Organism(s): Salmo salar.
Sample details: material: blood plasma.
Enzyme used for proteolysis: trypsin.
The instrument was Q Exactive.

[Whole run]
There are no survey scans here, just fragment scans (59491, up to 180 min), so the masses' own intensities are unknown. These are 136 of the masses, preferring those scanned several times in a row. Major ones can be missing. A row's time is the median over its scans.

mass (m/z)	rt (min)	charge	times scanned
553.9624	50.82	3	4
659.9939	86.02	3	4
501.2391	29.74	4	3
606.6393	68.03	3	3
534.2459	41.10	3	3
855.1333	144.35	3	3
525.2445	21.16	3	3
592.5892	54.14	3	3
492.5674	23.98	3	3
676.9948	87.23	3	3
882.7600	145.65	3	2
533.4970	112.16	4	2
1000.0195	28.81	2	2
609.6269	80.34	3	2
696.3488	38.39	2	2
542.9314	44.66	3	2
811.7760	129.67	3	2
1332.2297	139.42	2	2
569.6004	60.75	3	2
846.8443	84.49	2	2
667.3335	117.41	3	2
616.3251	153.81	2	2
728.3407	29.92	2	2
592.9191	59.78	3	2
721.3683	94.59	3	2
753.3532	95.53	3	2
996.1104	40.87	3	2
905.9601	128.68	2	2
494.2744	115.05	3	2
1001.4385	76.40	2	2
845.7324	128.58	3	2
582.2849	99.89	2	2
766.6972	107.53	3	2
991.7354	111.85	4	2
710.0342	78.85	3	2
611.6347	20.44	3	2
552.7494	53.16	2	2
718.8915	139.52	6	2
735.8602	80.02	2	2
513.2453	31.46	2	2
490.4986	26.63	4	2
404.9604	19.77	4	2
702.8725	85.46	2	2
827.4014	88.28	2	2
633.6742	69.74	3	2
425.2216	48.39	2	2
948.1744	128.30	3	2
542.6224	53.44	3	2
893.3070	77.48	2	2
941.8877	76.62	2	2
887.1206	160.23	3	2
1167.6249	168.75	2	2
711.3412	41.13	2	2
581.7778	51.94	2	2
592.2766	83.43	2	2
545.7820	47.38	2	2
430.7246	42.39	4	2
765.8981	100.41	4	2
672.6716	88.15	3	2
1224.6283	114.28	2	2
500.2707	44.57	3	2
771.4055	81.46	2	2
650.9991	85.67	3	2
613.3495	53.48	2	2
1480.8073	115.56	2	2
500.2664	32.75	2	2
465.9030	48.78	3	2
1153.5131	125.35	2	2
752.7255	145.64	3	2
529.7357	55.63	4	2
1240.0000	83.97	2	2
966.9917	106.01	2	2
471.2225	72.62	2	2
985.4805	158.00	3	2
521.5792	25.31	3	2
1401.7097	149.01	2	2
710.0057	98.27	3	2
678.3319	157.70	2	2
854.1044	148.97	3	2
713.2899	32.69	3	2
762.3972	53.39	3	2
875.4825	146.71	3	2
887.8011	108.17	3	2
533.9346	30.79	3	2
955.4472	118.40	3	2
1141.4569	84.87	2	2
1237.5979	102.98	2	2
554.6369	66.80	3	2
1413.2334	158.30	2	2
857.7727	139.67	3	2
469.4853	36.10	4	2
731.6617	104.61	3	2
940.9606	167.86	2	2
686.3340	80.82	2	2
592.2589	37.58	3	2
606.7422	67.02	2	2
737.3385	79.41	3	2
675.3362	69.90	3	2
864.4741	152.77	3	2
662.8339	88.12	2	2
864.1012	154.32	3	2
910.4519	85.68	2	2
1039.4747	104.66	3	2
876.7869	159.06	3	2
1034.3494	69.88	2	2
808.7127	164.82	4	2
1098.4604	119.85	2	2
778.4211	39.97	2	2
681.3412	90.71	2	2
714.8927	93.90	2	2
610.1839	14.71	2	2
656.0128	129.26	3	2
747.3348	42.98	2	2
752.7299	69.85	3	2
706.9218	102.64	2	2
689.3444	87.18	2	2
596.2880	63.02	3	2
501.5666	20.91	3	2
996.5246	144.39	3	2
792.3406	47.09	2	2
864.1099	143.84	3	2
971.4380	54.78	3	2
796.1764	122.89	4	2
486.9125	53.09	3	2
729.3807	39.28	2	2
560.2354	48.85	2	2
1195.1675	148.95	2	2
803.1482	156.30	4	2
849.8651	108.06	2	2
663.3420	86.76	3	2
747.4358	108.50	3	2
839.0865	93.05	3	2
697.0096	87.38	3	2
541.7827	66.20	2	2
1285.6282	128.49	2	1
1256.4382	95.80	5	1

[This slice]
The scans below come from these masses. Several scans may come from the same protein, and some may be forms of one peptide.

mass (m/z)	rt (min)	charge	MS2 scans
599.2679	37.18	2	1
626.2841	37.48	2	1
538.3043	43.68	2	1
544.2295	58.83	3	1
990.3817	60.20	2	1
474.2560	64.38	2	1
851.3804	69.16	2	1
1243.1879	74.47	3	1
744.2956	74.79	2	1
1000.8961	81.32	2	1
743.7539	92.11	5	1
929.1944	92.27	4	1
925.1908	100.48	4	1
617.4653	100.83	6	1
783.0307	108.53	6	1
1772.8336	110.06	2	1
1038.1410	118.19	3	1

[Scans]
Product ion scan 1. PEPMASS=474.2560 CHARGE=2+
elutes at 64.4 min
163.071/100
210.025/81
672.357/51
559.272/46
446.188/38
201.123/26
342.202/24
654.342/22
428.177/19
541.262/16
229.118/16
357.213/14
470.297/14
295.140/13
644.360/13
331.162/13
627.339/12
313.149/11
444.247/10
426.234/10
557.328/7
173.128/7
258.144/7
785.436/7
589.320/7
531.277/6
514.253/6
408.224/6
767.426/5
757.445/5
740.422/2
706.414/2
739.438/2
Top candidate: DSKDLLLSG 99%
Assigned peaks:
163.071/100 = y2
210.025/81 = none
672.357/51 = b6
559.272/46 = b5
446.188/38 = b4
201.123/26 = internal LS
342.202/24 = internal DLL
654.342/22 = b6-H2O
428.177/19 = b4-H2O
541.262/16 = b5-H2O
229.118/16 = internal DL
357.213/14 = internal KDL
470.297/14 = internal KDLL
295.140/13 = none
644.360/13 = a6
331.162/13 = b3
627.339/12 = none
313.149/11 = b3-H2O
444.247/10 = internal SKDL
426.234/10 = none
557.328/7 = none
173.128/7 = internal LS-CO
258.144/7 = y3-H2O
785.436/7 = b7
589.320/7 = none
531.277/6 = a5
514.253/6 = none
408.224/6 = y8-NH3^2+
767.426/5 = b7-H2O
757.445/5 = a7
740.422/2 = none
706.414/2 = none
739.438/2 = none

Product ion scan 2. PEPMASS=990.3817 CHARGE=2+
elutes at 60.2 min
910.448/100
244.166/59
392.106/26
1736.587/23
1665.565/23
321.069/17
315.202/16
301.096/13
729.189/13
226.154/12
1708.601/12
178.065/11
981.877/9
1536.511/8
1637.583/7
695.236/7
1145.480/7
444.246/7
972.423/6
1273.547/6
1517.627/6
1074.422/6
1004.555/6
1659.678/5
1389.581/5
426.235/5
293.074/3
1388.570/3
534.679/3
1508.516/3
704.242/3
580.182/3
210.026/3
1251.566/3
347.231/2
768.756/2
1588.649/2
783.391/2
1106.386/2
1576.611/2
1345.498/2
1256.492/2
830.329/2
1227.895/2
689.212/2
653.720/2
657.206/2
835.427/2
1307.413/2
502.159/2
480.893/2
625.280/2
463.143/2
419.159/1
Top candidate: C(cam)C(cam)AAEDQAAC(cam)FTEEAPK with a sodium ion in place of a proton (+21.982 Da); the site is not settled 90%
Assigned peaks:
910.448/100 = none
244.166/59 = y2
392.106/26 = b3
1736.587/23 = b15
1665.565/23 = b14
321.069/17 = b2
315.202/16 = y3
301.096/13 = none
729.189/13 = none
226.154/12 = y2-H2O
1708.601/12 = a15
178.065/11 = none
981.877/9 = p-NH3^2+
1536.511/8 = b13
1637.583/7 = none
695.236/7 = none
1145.480/7 = y10
444.246/7 = y4
972.423/6 = none
1273.547/6 = y11
1517.627/6 = y13
1074.422/6 = none
1004.555/6 = none
1659.678/5 = y15
1389.581/5 = none
426.235/5 = y4-H2O
293.074/3 = a2
1388.570/3 = y12
534.679/3 = none
1508.516/3 = a13
704.242/3 = none
580.182/3 = none
210.026/3 = none
1251.566/3 = none
347.231/2 = none
768.756/2 = none
1588.649/2 = y14
783.391/2 = none
1106.386/2 = none
1576.611/2 = none
1345.498/2 = none
1256.492/2 = none
830.329/2 = none
1227.895/2 = none
689.212/2 = b6-H2O
653.720/2 = none
657.206/2 = none
835.427/2 = none
1307.413/2 = none
502.159/2 = none
480.893/2 = none
625.280/2 = none
463.143/2 = b4
419.159/1 = none

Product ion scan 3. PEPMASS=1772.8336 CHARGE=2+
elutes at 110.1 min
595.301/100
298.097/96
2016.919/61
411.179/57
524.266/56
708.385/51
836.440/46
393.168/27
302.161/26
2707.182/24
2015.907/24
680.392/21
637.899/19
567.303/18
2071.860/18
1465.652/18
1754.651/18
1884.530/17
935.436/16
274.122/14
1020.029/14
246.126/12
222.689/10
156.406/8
Top candidate: HC(cam)ILAIQPDTEFTPPELDASSFHMGPELC(cam)TK picked at isotope +3 90%
Assigned peaks:
595.301/100 = b5
298.097/96 = b2
2016.919/61 = y18 M+1
411.179/57 = b3
524.266/56 = b4
708.385/51 = b6
836.440/46 = b7
393.168/27 = b3-H2O
302.161/26 = none
2707.182/24 = none
2015.907/24 = y18
680.392/21 = a6
637.899/19 = none
567.303/18 = a5
2071.860/18 = none
1465.652/18 = y26-NH3^2+
1754.651/18 = none
1884.530/17 = none
935.436/16 = y8
274.122/14 = internal C(cam)I
1020.029/14 = none
246.126/12 = internal C(cam)I-CO
222.689/10 = none
156.406/8 = none

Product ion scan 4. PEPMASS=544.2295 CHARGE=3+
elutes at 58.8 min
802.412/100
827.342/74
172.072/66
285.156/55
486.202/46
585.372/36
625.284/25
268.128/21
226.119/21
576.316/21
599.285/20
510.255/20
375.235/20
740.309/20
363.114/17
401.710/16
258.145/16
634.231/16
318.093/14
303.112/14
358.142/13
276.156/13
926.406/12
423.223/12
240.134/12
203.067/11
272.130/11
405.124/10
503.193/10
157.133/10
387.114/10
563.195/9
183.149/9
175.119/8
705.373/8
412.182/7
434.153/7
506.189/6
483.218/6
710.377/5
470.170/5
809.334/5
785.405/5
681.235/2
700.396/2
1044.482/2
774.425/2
Top candidate: MC(cam)AAEAAVSDDSFEK 99%
Assigned peaks:
802.412/100 = none
827.342/74 = y7
172.072/66 = none
285.156/55 = none
486.202/46 = none
585.372/36 = none
625.284/25 = y5
268.128/21 = none
226.119/21 = none
576.316/21 = none
599.285/20 = none
510.255/20 = y4
375.235/20 = none
740.309/20 = y6
363.114/17 = b3
401.710/16 = none
258.145/16 = y2-H2O
634.231/16 = b6
318.093/14 = internal SDD
303.112/14 = internal C(cam)AA
358.142/13 = none
276.156/13 = y2
926.406/12 = y8
423.223/12 = y3
240.134/12 = none
203.067/11 = none
272.130/11 = none
405.124/10 = internal SDDS
503.193/10 = none
157.133/10 = none
387.114/10 = none
563.195/9 = b5
183.149/9 = none
175.119/8 = none
705.373/8 = none
412.182/7 = none
434.153/7 = b4
506.189/6 = none
483.218/6 = none
710.377/5 = none
470.170/5 = none
809.334/5 = y7-H2O
785.405/5 = none
681.235/2 = none
700.396/2 = none
1044.482/2 = none
774.425/2 = none

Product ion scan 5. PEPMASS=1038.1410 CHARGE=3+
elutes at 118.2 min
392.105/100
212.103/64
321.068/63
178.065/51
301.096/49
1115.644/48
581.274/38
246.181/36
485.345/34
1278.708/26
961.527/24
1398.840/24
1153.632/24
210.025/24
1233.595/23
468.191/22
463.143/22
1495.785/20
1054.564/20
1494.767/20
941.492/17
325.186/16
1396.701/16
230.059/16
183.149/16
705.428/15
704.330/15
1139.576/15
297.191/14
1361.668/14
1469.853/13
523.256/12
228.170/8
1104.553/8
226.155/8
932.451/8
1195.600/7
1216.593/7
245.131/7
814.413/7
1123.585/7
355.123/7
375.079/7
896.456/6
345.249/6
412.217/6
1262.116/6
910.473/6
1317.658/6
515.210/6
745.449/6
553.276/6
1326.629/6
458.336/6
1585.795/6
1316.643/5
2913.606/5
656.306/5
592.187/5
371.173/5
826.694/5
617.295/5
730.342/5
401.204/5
Against scan 2, the neutral mass is about 1132.65 Da heavier. The peaks in common include scan 2's b2, b3 and b4.
Top candidate: C(cam)C(cam)AAEDQAAC(cam)FTEEAPKLVSESAELVKV 90%
Assigned peaks:
392.105/100 = b3
212.103/64 = none
321.068/63 = b2
178.065/51 = none
301.096/49 = none
1115.644/48 = none
581.274/38 = none
246.181/36 = y2
485.345/34 = none
1278.708/26 = none
961.527/24 = y9
1398.840/24 = y13
1153.632/24 = none
210.025/24 = none
1233.595/23 = none
468.191/22 = none
463.143/22 = b4
1495.785/20 = none
1054.564/20 = none
1494.767/20 = none
941.492/17 = none
325.186/16 = none
1396.701/16 = y26^2+
230.059/16 = none
183.149/16 = none
705.428/15 = none
704.330/15 = none
1139.576/15 = y21^2+
297.191/14 = internal APK
1361.668/14 = none
1469.853/13 = y14
523.256/12 = none
228.170/8 = y2-H2O
1104.553/8 = none
226.155/8 = none
932.451/8 = none
1195.600/7 = none
1216.593/7 = none
245.131/7 = none
814.413/7 = none
1123.585/7 = none
355.123/7 = none
375.079/7 = none
896.456/6 = none
345.249/6 = y3
412.217/6 = none
1262.116/6 = none
910.473/6 = none
1317.658/6 = none
515.210/6 = none
745.449/6 = y7
553.276/6 = none
1326.629/6 = none
458.336/6 = y4
1585.795/6 = none
1316.643/5 = y24-H2O^2+
2913.606/5 = none
656.306/5 = none
592.187/5 = b5
371.173/5 = none
826.694/5 = none
617.295/5 = none
730.342/5 = none
401.204/5 = internal SAEL

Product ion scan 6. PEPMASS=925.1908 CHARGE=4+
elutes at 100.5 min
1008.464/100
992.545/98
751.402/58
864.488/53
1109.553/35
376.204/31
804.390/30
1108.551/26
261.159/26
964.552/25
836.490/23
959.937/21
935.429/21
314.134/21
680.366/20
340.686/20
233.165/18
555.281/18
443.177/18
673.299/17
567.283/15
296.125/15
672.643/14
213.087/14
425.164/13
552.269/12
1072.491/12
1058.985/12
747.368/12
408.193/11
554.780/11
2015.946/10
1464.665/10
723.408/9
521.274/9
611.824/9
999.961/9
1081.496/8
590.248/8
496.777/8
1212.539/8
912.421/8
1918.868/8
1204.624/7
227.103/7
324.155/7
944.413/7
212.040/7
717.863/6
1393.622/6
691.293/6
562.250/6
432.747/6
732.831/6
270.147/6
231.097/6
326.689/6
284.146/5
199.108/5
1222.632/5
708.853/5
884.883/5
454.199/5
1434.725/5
Top candidate: RHC(cam)ILAIQPDTEFTPPELDASSFHMGPELC(cam)TK 99%
Assigned peaks:
1008.464/100 = y18^2+
992.545/98 = b8
751.402/58 = b6
864.488/53 = b7
1109.553/35 = none
376.204/31 = b6^2+
804.390/30 = y7
1108.551/26 = b19-H2O^2+
261.159/26 = none
964.552/25 = a8
836.490/23 = a7
959.937/21 = y17^2+
935.429/21 = y8
314.134/21 = internal PDT
680.366/20 = b5
340.686/20 = b5^2+
233.165/18 = none
555.281/18 = none
443.177/18 = internal PDTE
673.299/17 = none
567.283/15 = b4
296.125/15 = internal PDT-H2O
672.643/14 = y18^3+
213.087/14 = internal PD
425.164/13 = none
552.269/12 = internal PPELD
1072.491/12 = y9
1058.985/12 = y19^2+
747.368/12 = y6
408.193/11 = y3
554.780/11 = none
2015.946/10 = none
1464.665/10 = y13
723.408/9 = a6
521.274/9 = y4
611.824/9 = none
999.961/9 = none
1081.496/8 = none
590.248/8 = internal PDTEF
496.777/8 = b8^2+
1212.539/8 = none
912.421/8 = none
1918.868/8 = y17
1204.624/7 = b10
227.103/7 = internal PE
324.155/7 = internal PPE
944.413/7 = none
212.040/7 = none
717.863/6 = b12^2+
1393.622/6 = y12
691.293/6 = internal PDTEFT
562.250/6 = none
432.747/6 = b7^2+
732.831/6 = y13^2+
270.147/6 = none
231.097/6 = internal TE
326.689/6 = none
284.146/5 = b4^2+
199.108/5 = internal TP
1222.632/5 = none
708.853/5 = b12-H2O^2+
884.883/5 = none
454.199/5 = b3
1434.725/5 = b12

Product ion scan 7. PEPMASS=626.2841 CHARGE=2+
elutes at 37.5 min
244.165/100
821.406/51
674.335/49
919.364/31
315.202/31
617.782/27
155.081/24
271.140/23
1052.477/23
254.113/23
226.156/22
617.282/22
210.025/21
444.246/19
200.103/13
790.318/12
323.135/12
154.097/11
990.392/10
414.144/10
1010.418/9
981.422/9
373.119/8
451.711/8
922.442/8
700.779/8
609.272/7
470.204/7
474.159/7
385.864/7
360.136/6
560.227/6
Relative to scan 2, the neutral mass is about 728.20 Da lighter. Recurring here: scan 2's y2, y3 and y4.
Top candidate: QAAC(cam)FTEEAPK 99%
Assigned peaks:
244.165/100 = y2
821.406/51 = y7
674.335/49 = y6
919.364/31 = b8-H2O
315.202/31 = y3
617.782/27 = p-NH3^2+
155.081/24 = none
271.140/23 = b3
1052.477/23 = y9
254.113/23 = b3-NH3
226.156/22 = y2-H2O
617.282/22 = p-H2O^2+
210.025/21 = none
444.246/19 = y4
200.103/13 = b2
790.318/12 = b7-H2O
323.135/12 = none
154.097/11 = none
990.392/10 = b9-H2O
414.144/10 = b4-NH3
1010.418/9 = none
981.422/9 = y8
373.119/8 = none
451.711/8 = none
922.442/8 = none
700.779/8 = none
609.272/7 = none
470.204/7 = none
474.159/7 = none
385.864/7 = none
360.136/6 = none
560.227/6 = b5-H2O

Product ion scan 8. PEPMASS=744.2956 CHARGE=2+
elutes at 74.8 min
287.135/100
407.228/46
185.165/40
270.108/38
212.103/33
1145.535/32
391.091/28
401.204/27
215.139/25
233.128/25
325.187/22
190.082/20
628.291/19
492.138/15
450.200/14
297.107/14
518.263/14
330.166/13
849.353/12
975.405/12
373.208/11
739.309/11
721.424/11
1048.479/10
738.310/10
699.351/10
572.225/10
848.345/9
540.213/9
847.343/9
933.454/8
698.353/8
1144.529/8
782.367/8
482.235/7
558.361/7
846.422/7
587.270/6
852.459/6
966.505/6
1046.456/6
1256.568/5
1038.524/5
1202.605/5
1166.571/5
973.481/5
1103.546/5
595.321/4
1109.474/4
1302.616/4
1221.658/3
Top candidate: LTDAIDATC(cam)DDYD 75%
Assigned peaks:
287.135/100 = none
407.228/46 = none
185.165/40 = none
270.108/38 = none
212.103/33 = none
1145.535/32 = none
391.091/28 = none
401.204/27 = b4
215.139/25 = b2
233.128/25 = none
325.187/22 = none
190.082/20 = none
628.291/19 = none
492.138/15 = none
450.200/14 = none
297.107/14 = y2
518.263/14 = none
330.166/13 = b3
849.353/12 = none
975.405/12 = none
373.208/11 = a4
739.309/11 = none
721.424/11 = none
1048.479/10 = none
738.310/10 = none
699.351/10 = none
572.225/10 = none
848.345/9 = none
540.213/9 = none
847.343/9 = none
933.454/8 = none
698.353/8 = none
1144.529/8 = none
782.367/8 = none
482.235/7 = none
558.361/7 = none
846.422/7 = none
587.270/6 = none
852.459/6 = none
966.505/6 = none
1046.456/6 = none
1256.568/5 = none
1038.524/5 = none
1202.605/5 = none
1166.571/5 = none
973.481/5 = none
1103.546/5 = none
595.321/4 = none
1109.474/4 = none
1302.616/4 = none
1221.658/3 = none

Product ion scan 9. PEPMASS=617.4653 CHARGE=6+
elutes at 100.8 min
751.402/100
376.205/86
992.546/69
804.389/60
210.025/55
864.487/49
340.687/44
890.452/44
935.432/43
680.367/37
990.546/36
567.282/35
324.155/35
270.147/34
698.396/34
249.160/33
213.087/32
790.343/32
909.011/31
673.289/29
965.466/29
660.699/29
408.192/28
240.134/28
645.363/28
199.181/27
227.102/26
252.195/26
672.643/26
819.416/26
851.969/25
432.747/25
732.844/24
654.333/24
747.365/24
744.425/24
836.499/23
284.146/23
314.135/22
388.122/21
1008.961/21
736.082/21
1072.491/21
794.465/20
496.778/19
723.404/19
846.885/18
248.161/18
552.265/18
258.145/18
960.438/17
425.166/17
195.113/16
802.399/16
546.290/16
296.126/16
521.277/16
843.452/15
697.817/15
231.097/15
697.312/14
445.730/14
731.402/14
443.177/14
Top candidate: RHC(cam)ILAIQPDTEFTPPELDASSFHMGPELC(cam)TK picked at isotope +2 99%
Assigned peaks:
751.402/100 = b6
376.205/86 = b6^2+
992.546/69 = b8
804.389/60 = y7
210.025/55 = none
864.487/49 = b7
340.687/44 = b5^2+
890.452/44 = b15^2+
935.432/43 = y8
680.367/37 = b5
990.546/36 = none
567.282/35 = b4
324.155/35 = internal PPE
270.147/34 = none
698.396/34 = none
249.160/33 = none
213.087/32 = internal PD
790.343/32 = y14^2+
909.011/31 = none
673.289/29 = none
965.466/29 = b25^3+
660.699/29 = none
408.192/28 = y3
240.134/28 = none
645.363/28 = none
199.181/27 = none
227.102/26 = internal PE
252.195/26 = none
672.643/26 = y18^3+
819.416/26 = none
851.969/25 = none
432.747/25 = b7^2+
732.844/24 = y13^2+
654.333/24 = none
747.365/24 = y6
744.425/24 = none
836.499/23 = none
284.146/23 = b4^2+
314.135/22 = internal PDT
388.122/21 = none
1008.961/21 = none
736.082/21 = none
1072.491/21 = y9
794.465/20 = none
496.778/19 = b8^2+
723.404/19 = a6
846.885/18 = y15^2+
248.161/18 = y2
552.265/18 = internal PPELD
258.145/18 = none
960.438/17 = none
425.166/17 = none
195.113/16 = internal PP
802.399/16 = none
546.290/16 = none
296.126/16 = internal PDT-H2O
521.277/16 = y4
843.452/15 = none
697.817/15 = y12^2+ M+1
231.097/15 = internal TE
697.312/14 = y12^2+
445.730/14 = none
731.402/14 = none
443.177/14 = internal PDTE

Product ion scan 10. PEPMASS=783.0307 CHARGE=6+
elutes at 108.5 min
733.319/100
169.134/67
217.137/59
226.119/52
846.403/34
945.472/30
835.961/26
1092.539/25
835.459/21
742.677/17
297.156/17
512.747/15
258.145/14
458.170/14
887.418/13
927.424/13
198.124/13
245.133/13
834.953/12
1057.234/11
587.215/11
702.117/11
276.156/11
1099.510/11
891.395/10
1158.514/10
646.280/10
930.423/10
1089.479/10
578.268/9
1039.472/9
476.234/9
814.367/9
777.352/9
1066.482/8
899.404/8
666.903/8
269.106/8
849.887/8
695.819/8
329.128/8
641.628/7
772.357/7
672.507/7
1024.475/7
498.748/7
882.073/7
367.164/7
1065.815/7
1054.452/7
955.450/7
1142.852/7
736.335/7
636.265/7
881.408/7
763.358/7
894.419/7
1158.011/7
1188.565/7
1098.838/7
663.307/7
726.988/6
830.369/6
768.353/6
Top candidate: IMPQASFDQLHMVSETVHDVLHAC(cam)C(cam)KDEQGHFVLPC(cam)AEEK 90%
Assigned peaks:
733.319/100 = y6
169.134/67 = none
217.137/59 = a2
226.119/52 = internal PQ
846.403/34 = y7
945.472/30 = y8
835.961/26 = none
1092.539/25 = y9
835.459/21 = none
742.677/17 = none
297.156/17 = internal PQA
512.747/15 = none
258.145/14 = y2-H2O
458.170/14 = internal PC(cam)AE
887.418/13 = none
927.424/13 = none
198.124/13 = internal PQ-CO
245.133/13 = b2
834.953/12 = none
1057.234/11 = none
587.215/11 = internal PC(cam)AEE
702.117/11 = none
276.156/11 = y2
1099.510/11 = none
891.395/10 = none
1158.514/10 = y19^2+ M+1
646.280/10 = internal PQASFD
930.423/10 = none
1089.479/10 = y18^2+
578.268/9 = none
1039.472/9 = none
476.234/9 = y4
814.367/9 = none
777.352/9 = none
1066.482/8 = none
899.404/8 = none
666.903/8 = none
269.106/8 = internal HM
849.887/8 = none
695.819/8 = none
329.128/8 = internal PC(cam)A
641.628/7 = none
772.357/7 = y13^2+
672.507/7 = none
1024.475/7 = none
498.748/7 = none
882.073/7 = none
367.164/7 = y6^2+
1065.815/7 = y27^3+
1054.452/7 = none
955.450/7 = none
1142.852/7 = none
736.335/7 = none
636.265/7 = y5
881.408/7 = y22^3+
763.358/7 = y13-H2O^2+
894.419/7 = none
1158.011/7 = y19^2+
1188.565/7 = none
1098.838/7 = y28^3+
663.307/7 = none
726.988/6 = none
830.369/6 = none
768.353/6 = none

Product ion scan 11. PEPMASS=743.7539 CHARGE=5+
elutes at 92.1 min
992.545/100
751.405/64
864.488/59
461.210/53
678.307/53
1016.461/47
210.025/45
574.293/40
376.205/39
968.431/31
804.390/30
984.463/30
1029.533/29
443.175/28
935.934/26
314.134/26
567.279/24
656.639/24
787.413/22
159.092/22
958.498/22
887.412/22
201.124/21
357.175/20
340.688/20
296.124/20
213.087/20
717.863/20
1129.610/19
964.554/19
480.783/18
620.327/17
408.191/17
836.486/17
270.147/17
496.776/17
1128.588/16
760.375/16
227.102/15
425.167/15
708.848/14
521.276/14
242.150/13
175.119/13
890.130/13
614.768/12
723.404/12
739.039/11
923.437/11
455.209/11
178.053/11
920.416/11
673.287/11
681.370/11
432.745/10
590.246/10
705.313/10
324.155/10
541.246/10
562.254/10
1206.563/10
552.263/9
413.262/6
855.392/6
Top candidate: RHC(cam)ILAIQPDTEFTPPELDASSFHM(ox)GPELC(cam)TK picked at isotope +1 85%
Assigned peaks:
992.545/100 = b8
751.405/64 = b6
864.488/59 = b7
461.210/53 = none
678.307/53 = none
1016.461/47 = y18^2+
210.025/45 = none
574.293/40 = none
376.205/39 = b6^2+
968.431/31 = none
804.390/30 = y7
984.463/30 = y18-CH4SO^2+
1029.533/29 = none
443.175/28 = internal PDTE
935.934/26 = none
314.134/26 = internal PDT
567.279/24 = b4
656.639/24 = none
787.413/22 = none
159.092/22 = none
958.498/22 = none
887.412/22 = none
201.124/21 = none
357.175/20 = none
340.688/20 = b5^2+
296.124/20 = internal PDT-H2O
213.087/20 = none
717.863/20 = b12^2+
1129.610/19 = none
964.554/19 = a8
480.783/18 = none
620.327/17 = none
408.191/17 = y3
836.486/17 = none
270.147/17 = none
496.776/17 = b8^2+
1128.588/16 = none
760.375/16 = none
227.102/15 = none
425.167/15 = none
708.848/14 = none
521.276/14 = y4
242.150/13 = none
175.119/13 = none
890.130/13 = none
614.768/12 = none
723.404/12 = a6
739.039/11 = none
923.437/11 = none
455.209/11 = none
178.053/11 = none
920.416/11 = none
673.287/11 = none
681.370/11 = none
432.745/10 = b7^2+
590.246/10 = internal PDTEF
705.313/10 = y12^2+
324.155/10 = internal PPE
541.246/10 = none
562.254/10 = none
1206.563/10 = none
552.263/9 = internal PPELD
413.262/6 = none
855.392/6 = none

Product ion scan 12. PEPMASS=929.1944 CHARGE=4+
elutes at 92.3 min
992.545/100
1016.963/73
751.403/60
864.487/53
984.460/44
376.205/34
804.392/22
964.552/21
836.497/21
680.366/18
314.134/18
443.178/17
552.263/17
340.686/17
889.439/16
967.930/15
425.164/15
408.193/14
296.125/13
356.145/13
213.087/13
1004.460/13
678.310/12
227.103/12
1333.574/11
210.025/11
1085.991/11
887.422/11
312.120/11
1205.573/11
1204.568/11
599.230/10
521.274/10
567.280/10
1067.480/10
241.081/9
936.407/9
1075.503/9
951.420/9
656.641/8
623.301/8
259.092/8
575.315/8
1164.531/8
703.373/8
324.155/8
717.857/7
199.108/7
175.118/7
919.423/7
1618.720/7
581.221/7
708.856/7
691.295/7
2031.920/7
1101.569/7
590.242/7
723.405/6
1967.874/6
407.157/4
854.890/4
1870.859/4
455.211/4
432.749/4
Relative to scan 6, this peptide measures about 16.01 Da heavier. The peaks in common include scan 6's b6^2+, b7, b7^2+, b8, b12^2+, y3, y4 and y7. Shifted by that mass, divided by the ion's charge: that scan's y17^2+ to 967.930.
Top candidate: RHC(cam)ILAIQPDTEFTPPELDASSFHM(ox)GPELC(cam)TK 90%
Assigned peaks:
992.545/100 = b8
1016.963/73 = none
751.403/60 = b6
864.487/53 = b7
984.460/44 = none
376.205/34 = b6^2+
804.392/22 = y7
964.552/21 = a8
836.497/21 = a7
680.366/18 = b5
314.134/18 = internal PDT
443.178/17 = internal PDTE
552.263/17 = internal PPELD
340.686/17 = b5^2+
889.439/16 = none
967.930/15 = y17^2+
425.164/15 = none
408.193/14 = y3
296.125/13 = internal PDT-H2O
356.145/13 = none
213.087/13 = internal PD
1004.460/13 = none
678.310/12 = none
227.103/12 = internal PE
1333.574/11 = none
210.025/11 = none
1085.991/11 = none
887.422/11 = none
312.120/11 = none
1205.573/11 = none
1204.568/11 = none
599.230/10 = none
521.274/10 = y4
567.280/10 = b4
1067.480/10 = none
241.081/9 = none
936.407/9 = none
1075.503/9 = none
951.420/9 = y8
656.641/8 = none
623.301/8 = internal PPELDA
259.092/8 = none
575.315/8 = none
1164.531/8 = none
703.373/8 = none
324.155/8 = internal PPE
717.857/7 = b12^2+
199.108/7 = internal TP
175.118/7 = none
919.423/7 = y16^2+
1618.720/7 = none
581.221/7 = none
708.856/7 = b12-H2O^2+
691.295/7 = internal PDTEFT
2031.920/7 = y18
1101.569/7 = none
590.242/7 = internal PDTEF
723.405/6 = a6
1967.874/6 = none
407.157/4 = none
854.890/4 = y15^2+
1870.859/4 = y17-CH4SO
455.211/4 = internal PELD
432.749/4 = b7^2+

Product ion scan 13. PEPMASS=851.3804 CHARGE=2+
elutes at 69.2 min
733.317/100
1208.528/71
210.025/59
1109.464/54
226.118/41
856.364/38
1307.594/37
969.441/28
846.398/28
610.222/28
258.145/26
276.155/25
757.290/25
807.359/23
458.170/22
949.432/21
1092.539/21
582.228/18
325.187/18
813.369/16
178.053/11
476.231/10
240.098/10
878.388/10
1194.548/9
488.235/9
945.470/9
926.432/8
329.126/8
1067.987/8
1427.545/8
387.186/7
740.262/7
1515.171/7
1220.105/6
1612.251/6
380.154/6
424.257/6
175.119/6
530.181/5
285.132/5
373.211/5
Top candidate: unknown

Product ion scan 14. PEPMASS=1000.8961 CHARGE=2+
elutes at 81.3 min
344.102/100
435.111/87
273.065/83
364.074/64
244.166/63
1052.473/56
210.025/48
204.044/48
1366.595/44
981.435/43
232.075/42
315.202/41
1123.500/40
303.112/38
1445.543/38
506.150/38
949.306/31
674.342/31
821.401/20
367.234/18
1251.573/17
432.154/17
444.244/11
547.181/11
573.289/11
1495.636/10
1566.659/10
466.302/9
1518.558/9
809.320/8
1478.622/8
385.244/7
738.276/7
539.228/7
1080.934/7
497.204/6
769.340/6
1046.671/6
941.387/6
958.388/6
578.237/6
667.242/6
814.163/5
Against scan 2, this peptide measures about 21.03 Da heavier. The peaks in common include scan 2's y2, y3 and y4.
Top candidate: (carb)-C(cam)C(cam)AAEDQAAC(cam)FTEEAPK 90%
Assigned peaks:
344.102/100 = none
435.111/87 = b3
273.065/83 = none
364.074/64 = b2
244.166/63 = y2
1052.473/56 = y9
210.025/48 = none
204.044/48 = b1
1366.595/44 = y12
981.435/43 = y8
232.075/42 = internal C(cam)A
315.202/41 = y3
1123.500/40 = y10
303.112/38 = internal C(cam)AA
1445.543/38 = none
506.150/38 = b4
949.306/31 = b8
674.342/31 = y6
821.401/20 = y7
367.234/18 = none
1251.573/17 = y11
432.154/17 = internal C(cam)AAE
444.244/11 = y4
547.181/11 = none
573.289/11 = y5
1495.636/10 = y13
1566.659/10 = y14
466.302/9 = none
1518.558/9 = none
809.320/8 = none
1478.622/8 = y13-NH3
385.244/7 = none
738.276/7 = none
539.228/7 = none
1080.934/7 = none
497.204/6 = none
769.340/6 = none
1046.671/6 = none
941.387/6 = none
958.388/6 = none
578.237/6 = none
667.242/6 = none
814.163/5 = none

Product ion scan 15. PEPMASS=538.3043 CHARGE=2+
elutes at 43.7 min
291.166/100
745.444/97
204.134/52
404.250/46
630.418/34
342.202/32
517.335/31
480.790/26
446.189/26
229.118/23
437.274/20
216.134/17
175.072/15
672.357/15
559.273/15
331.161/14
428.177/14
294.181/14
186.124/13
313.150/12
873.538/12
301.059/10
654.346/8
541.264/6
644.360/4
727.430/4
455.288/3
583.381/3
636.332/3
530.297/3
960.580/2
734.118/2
Against scan 1, the neutral mass is about 128.10 Da heavier. The peaks in common include scan 1's b3, b4, b5 and b6. Moved by the same mass: scan 1's y2 to 291.166 (y3 here).
Top candidate: DSKDLLLSGK 99%
Assigned peaks:
291.166/100 = y3
745.444/97 = y7
204.134/52 = y2
404.250/46 = y4
630.418/34 = y6
342.202/32 = internal DLL
517.335/31 = y5
480.790/26 = y9^2+
446.189/26 = b4
229.118/23 = internal DL
437.274/20 = y8^2+
216.134/17 = internal SK
175.072/15 = a2
672.357/15 = b6
559.273/15 = b5
331.161/14 = b3
428.177/14 = b4-H2O
294.181/14 = none
186.124/13 = y2-H2O
313.150/12 = b3-H2O
873.538/12 = y8
301.059/10 = none
654.346/8 = b6-H2O
541.264/6 = b5-H2O
644.360/4 = a6
727.430/4 = y7-H2O
455.288/3 = internal DLLL
583.381/3 = none
636.332/3 = none
530.297/3 = none
960.580/2 = y9
734.118/2 = none

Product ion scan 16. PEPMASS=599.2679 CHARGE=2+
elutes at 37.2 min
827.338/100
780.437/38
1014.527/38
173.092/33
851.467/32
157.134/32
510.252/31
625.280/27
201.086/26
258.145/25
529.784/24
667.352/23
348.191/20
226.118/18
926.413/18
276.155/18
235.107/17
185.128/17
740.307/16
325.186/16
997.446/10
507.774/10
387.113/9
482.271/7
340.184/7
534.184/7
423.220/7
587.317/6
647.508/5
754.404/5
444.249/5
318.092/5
Compared with scan 4, this peptide measures about 433.15 Da lighter. The peaks in common include scan 4's y2, y3, y4, y5, y6, y7 and y8. Shifted by that mass: scan 4's b6 to 201.086 (b2 here).
Top candidate: EAAVSDDSFEK 99%
Assigned peaks:
827.338/100 = y7
780.437/38 = none
1014.527/38 = none
173.092/33 = a2
851.467/32 = none
157.134/32 = none
510.252/31 = y4
625.280/27 = y5
201.086/26 = b2
258.145/25 = y2-H2O
529.784/24 = none
667.352/23 = none
348.191/20 = none
226.118/18 = none
926.413/18 = y8
276.155/18 = y2
235.107/17 = internal SF
185.128/17 = none
740.307/16 = y6
325.186/16 = none
997.446/10 = y9
507.774/10 = none
387.113/9 = none
482.271/7 = none
340.184/7 = none
534.184/7 = none
423.220/7 = y3
587.317/6 = none
647.508/5 = none
754.404/5 = none
444.249/5 = none
318.092/5 = internal SDD

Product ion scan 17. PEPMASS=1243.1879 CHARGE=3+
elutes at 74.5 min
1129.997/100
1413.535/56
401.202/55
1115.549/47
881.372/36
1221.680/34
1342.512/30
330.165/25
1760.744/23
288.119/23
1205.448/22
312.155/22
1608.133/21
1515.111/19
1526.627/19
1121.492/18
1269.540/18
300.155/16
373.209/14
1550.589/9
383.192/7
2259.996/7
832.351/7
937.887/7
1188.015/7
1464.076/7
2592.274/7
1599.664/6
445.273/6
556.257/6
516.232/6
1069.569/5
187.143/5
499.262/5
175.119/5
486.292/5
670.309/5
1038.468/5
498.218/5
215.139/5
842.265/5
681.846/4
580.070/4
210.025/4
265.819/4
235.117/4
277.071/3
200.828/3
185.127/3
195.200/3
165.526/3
Top candidate: LTDAIDATC(cam)DDYDPSSINPHIAHC(cam)C(cam)NQSYSMR 90%
Assigned peaks:
1129.997/100 = y19^2+
1413.535/56 = y11
401.202/55 = b4
1115.549/47 = none
881.372/36 = none
1221.680/34 = none
1342.512/30 = y10
330.165/25 = b3
1760.744/23 = y14
288.119/23 = internal TDA
1205.448/22 = y9
312.155/22 = b3-H2O
1608.133/21 = none
1515.111/19 = none
1526.627/19 = y12
1121.492/18 = y19-NH3^2+
1269.540/18 = none
300.155/16 = internal DAI
373.209/14 = a4
1550.589/9 = none
383.192/7 = b4-H2O
2259.996/7 = none
832.351/7 = y13^2+
937.887/7 = y15^2+
1188.015/7 = none
1464.076/7 = y24^2+
2592.274/7 = none
1599.664/6 = none
445.273/6 = none
556.257/6 = y4
516.232/6 = none
1069.569/5 = none
187.143/5 = a2
499.262/5 = none
175.119/5 = y1
486.292/5 = none
670.309/5 = none
1038.468/5 = none
498.218/5 = none
215.139/5 = b2
842.265/5 = none
681.846/4 = none
580.070/4 = none
210.025/4 = none
265.819/4 = none
235.117/4 = internal PH
277.071/3 = none
200.828/3 = none
185.127/3 = internal AI
195.200/3 = none
165.526/3 = none

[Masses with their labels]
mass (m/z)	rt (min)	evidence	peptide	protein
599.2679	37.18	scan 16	EAAVSDDSFEK	alb1
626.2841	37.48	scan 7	QAAC(cam)FTEEAPK	alb1 (or a close relative)
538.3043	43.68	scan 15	DSKDLLLSGK	alb1 (or a close relative)
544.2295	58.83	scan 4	MC(cam)AAEAAVSDDSFEK	alb1
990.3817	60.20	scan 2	C(cam)C(cam)AAEDQAAC(cam)FTEEAPK, carrying a sodium ion in place of a proton (+21.982 Da) at an undetermined site	alb1 (or a close relative)
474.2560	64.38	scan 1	DSKDLLLSG	alb1 (or a close relative)
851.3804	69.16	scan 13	unknown	-
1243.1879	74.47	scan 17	LTDAIDATC(cam)DDYDPSSINPHIAHC(cam)C(cam)NQSYSMR	alb1 (or a close relative)
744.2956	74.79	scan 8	LTDAIDATC(cam)DDYD (uncertain)	alb1 (or a close relative), if the peptide is right
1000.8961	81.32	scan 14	(carb)-C(cam)C(cam)AAEDQAAC(cam)FTEEAPK	alb1 (or a close relative)
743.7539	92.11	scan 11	RHC(cam)ILAIQPDTEFTPPELDASSFHM(ox)GPELC(cam)TK picked at isotope +1	alb1 (or a close relative)
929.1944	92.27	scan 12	RHC(cam)ILAIQPDTEFTPPELDASSFHM(ox)GPELC(cam)TK	alb1 (or a close relative)
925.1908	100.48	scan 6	RHC(cam)ILAIQPDTEFTPPELDASSFHMGPELC(cam)TK	alb1 (or a close relative)
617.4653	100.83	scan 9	RHC(cam)ILAIQPDTEFTPPELDASSFHMGPELC(cam)TK picked at isotope +2	alb1 (or a close relative)
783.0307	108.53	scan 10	IMPQASFDQLHMVSETVHDVLHAC(cam)C(cam)KDEQGHFVLPC(cam)AEEK	alb1
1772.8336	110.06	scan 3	HC(cam)ILAIQPDTEFTPPELDASSFHMGPELC(cam)TK picked at isotope +3	alb1 (or a close relative)
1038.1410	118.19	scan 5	C(cam)C(cam)AAEDQAAC(cam)FTEEAPKLVSESAELVKV	alb1 (or a close relative)

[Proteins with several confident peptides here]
- Scans 1, 2, 3, 4, 5, 6, 7, 9, 10, 11, 12, 14, 15, 16 and 17: 11 peptides of Albumin 1 (alb1, P21848). These scans cover residues 413-427, 436-549 and 581-608 of its 608 residues. 8 of the peptides could also come from a close relative. Scan 8 may belong here too.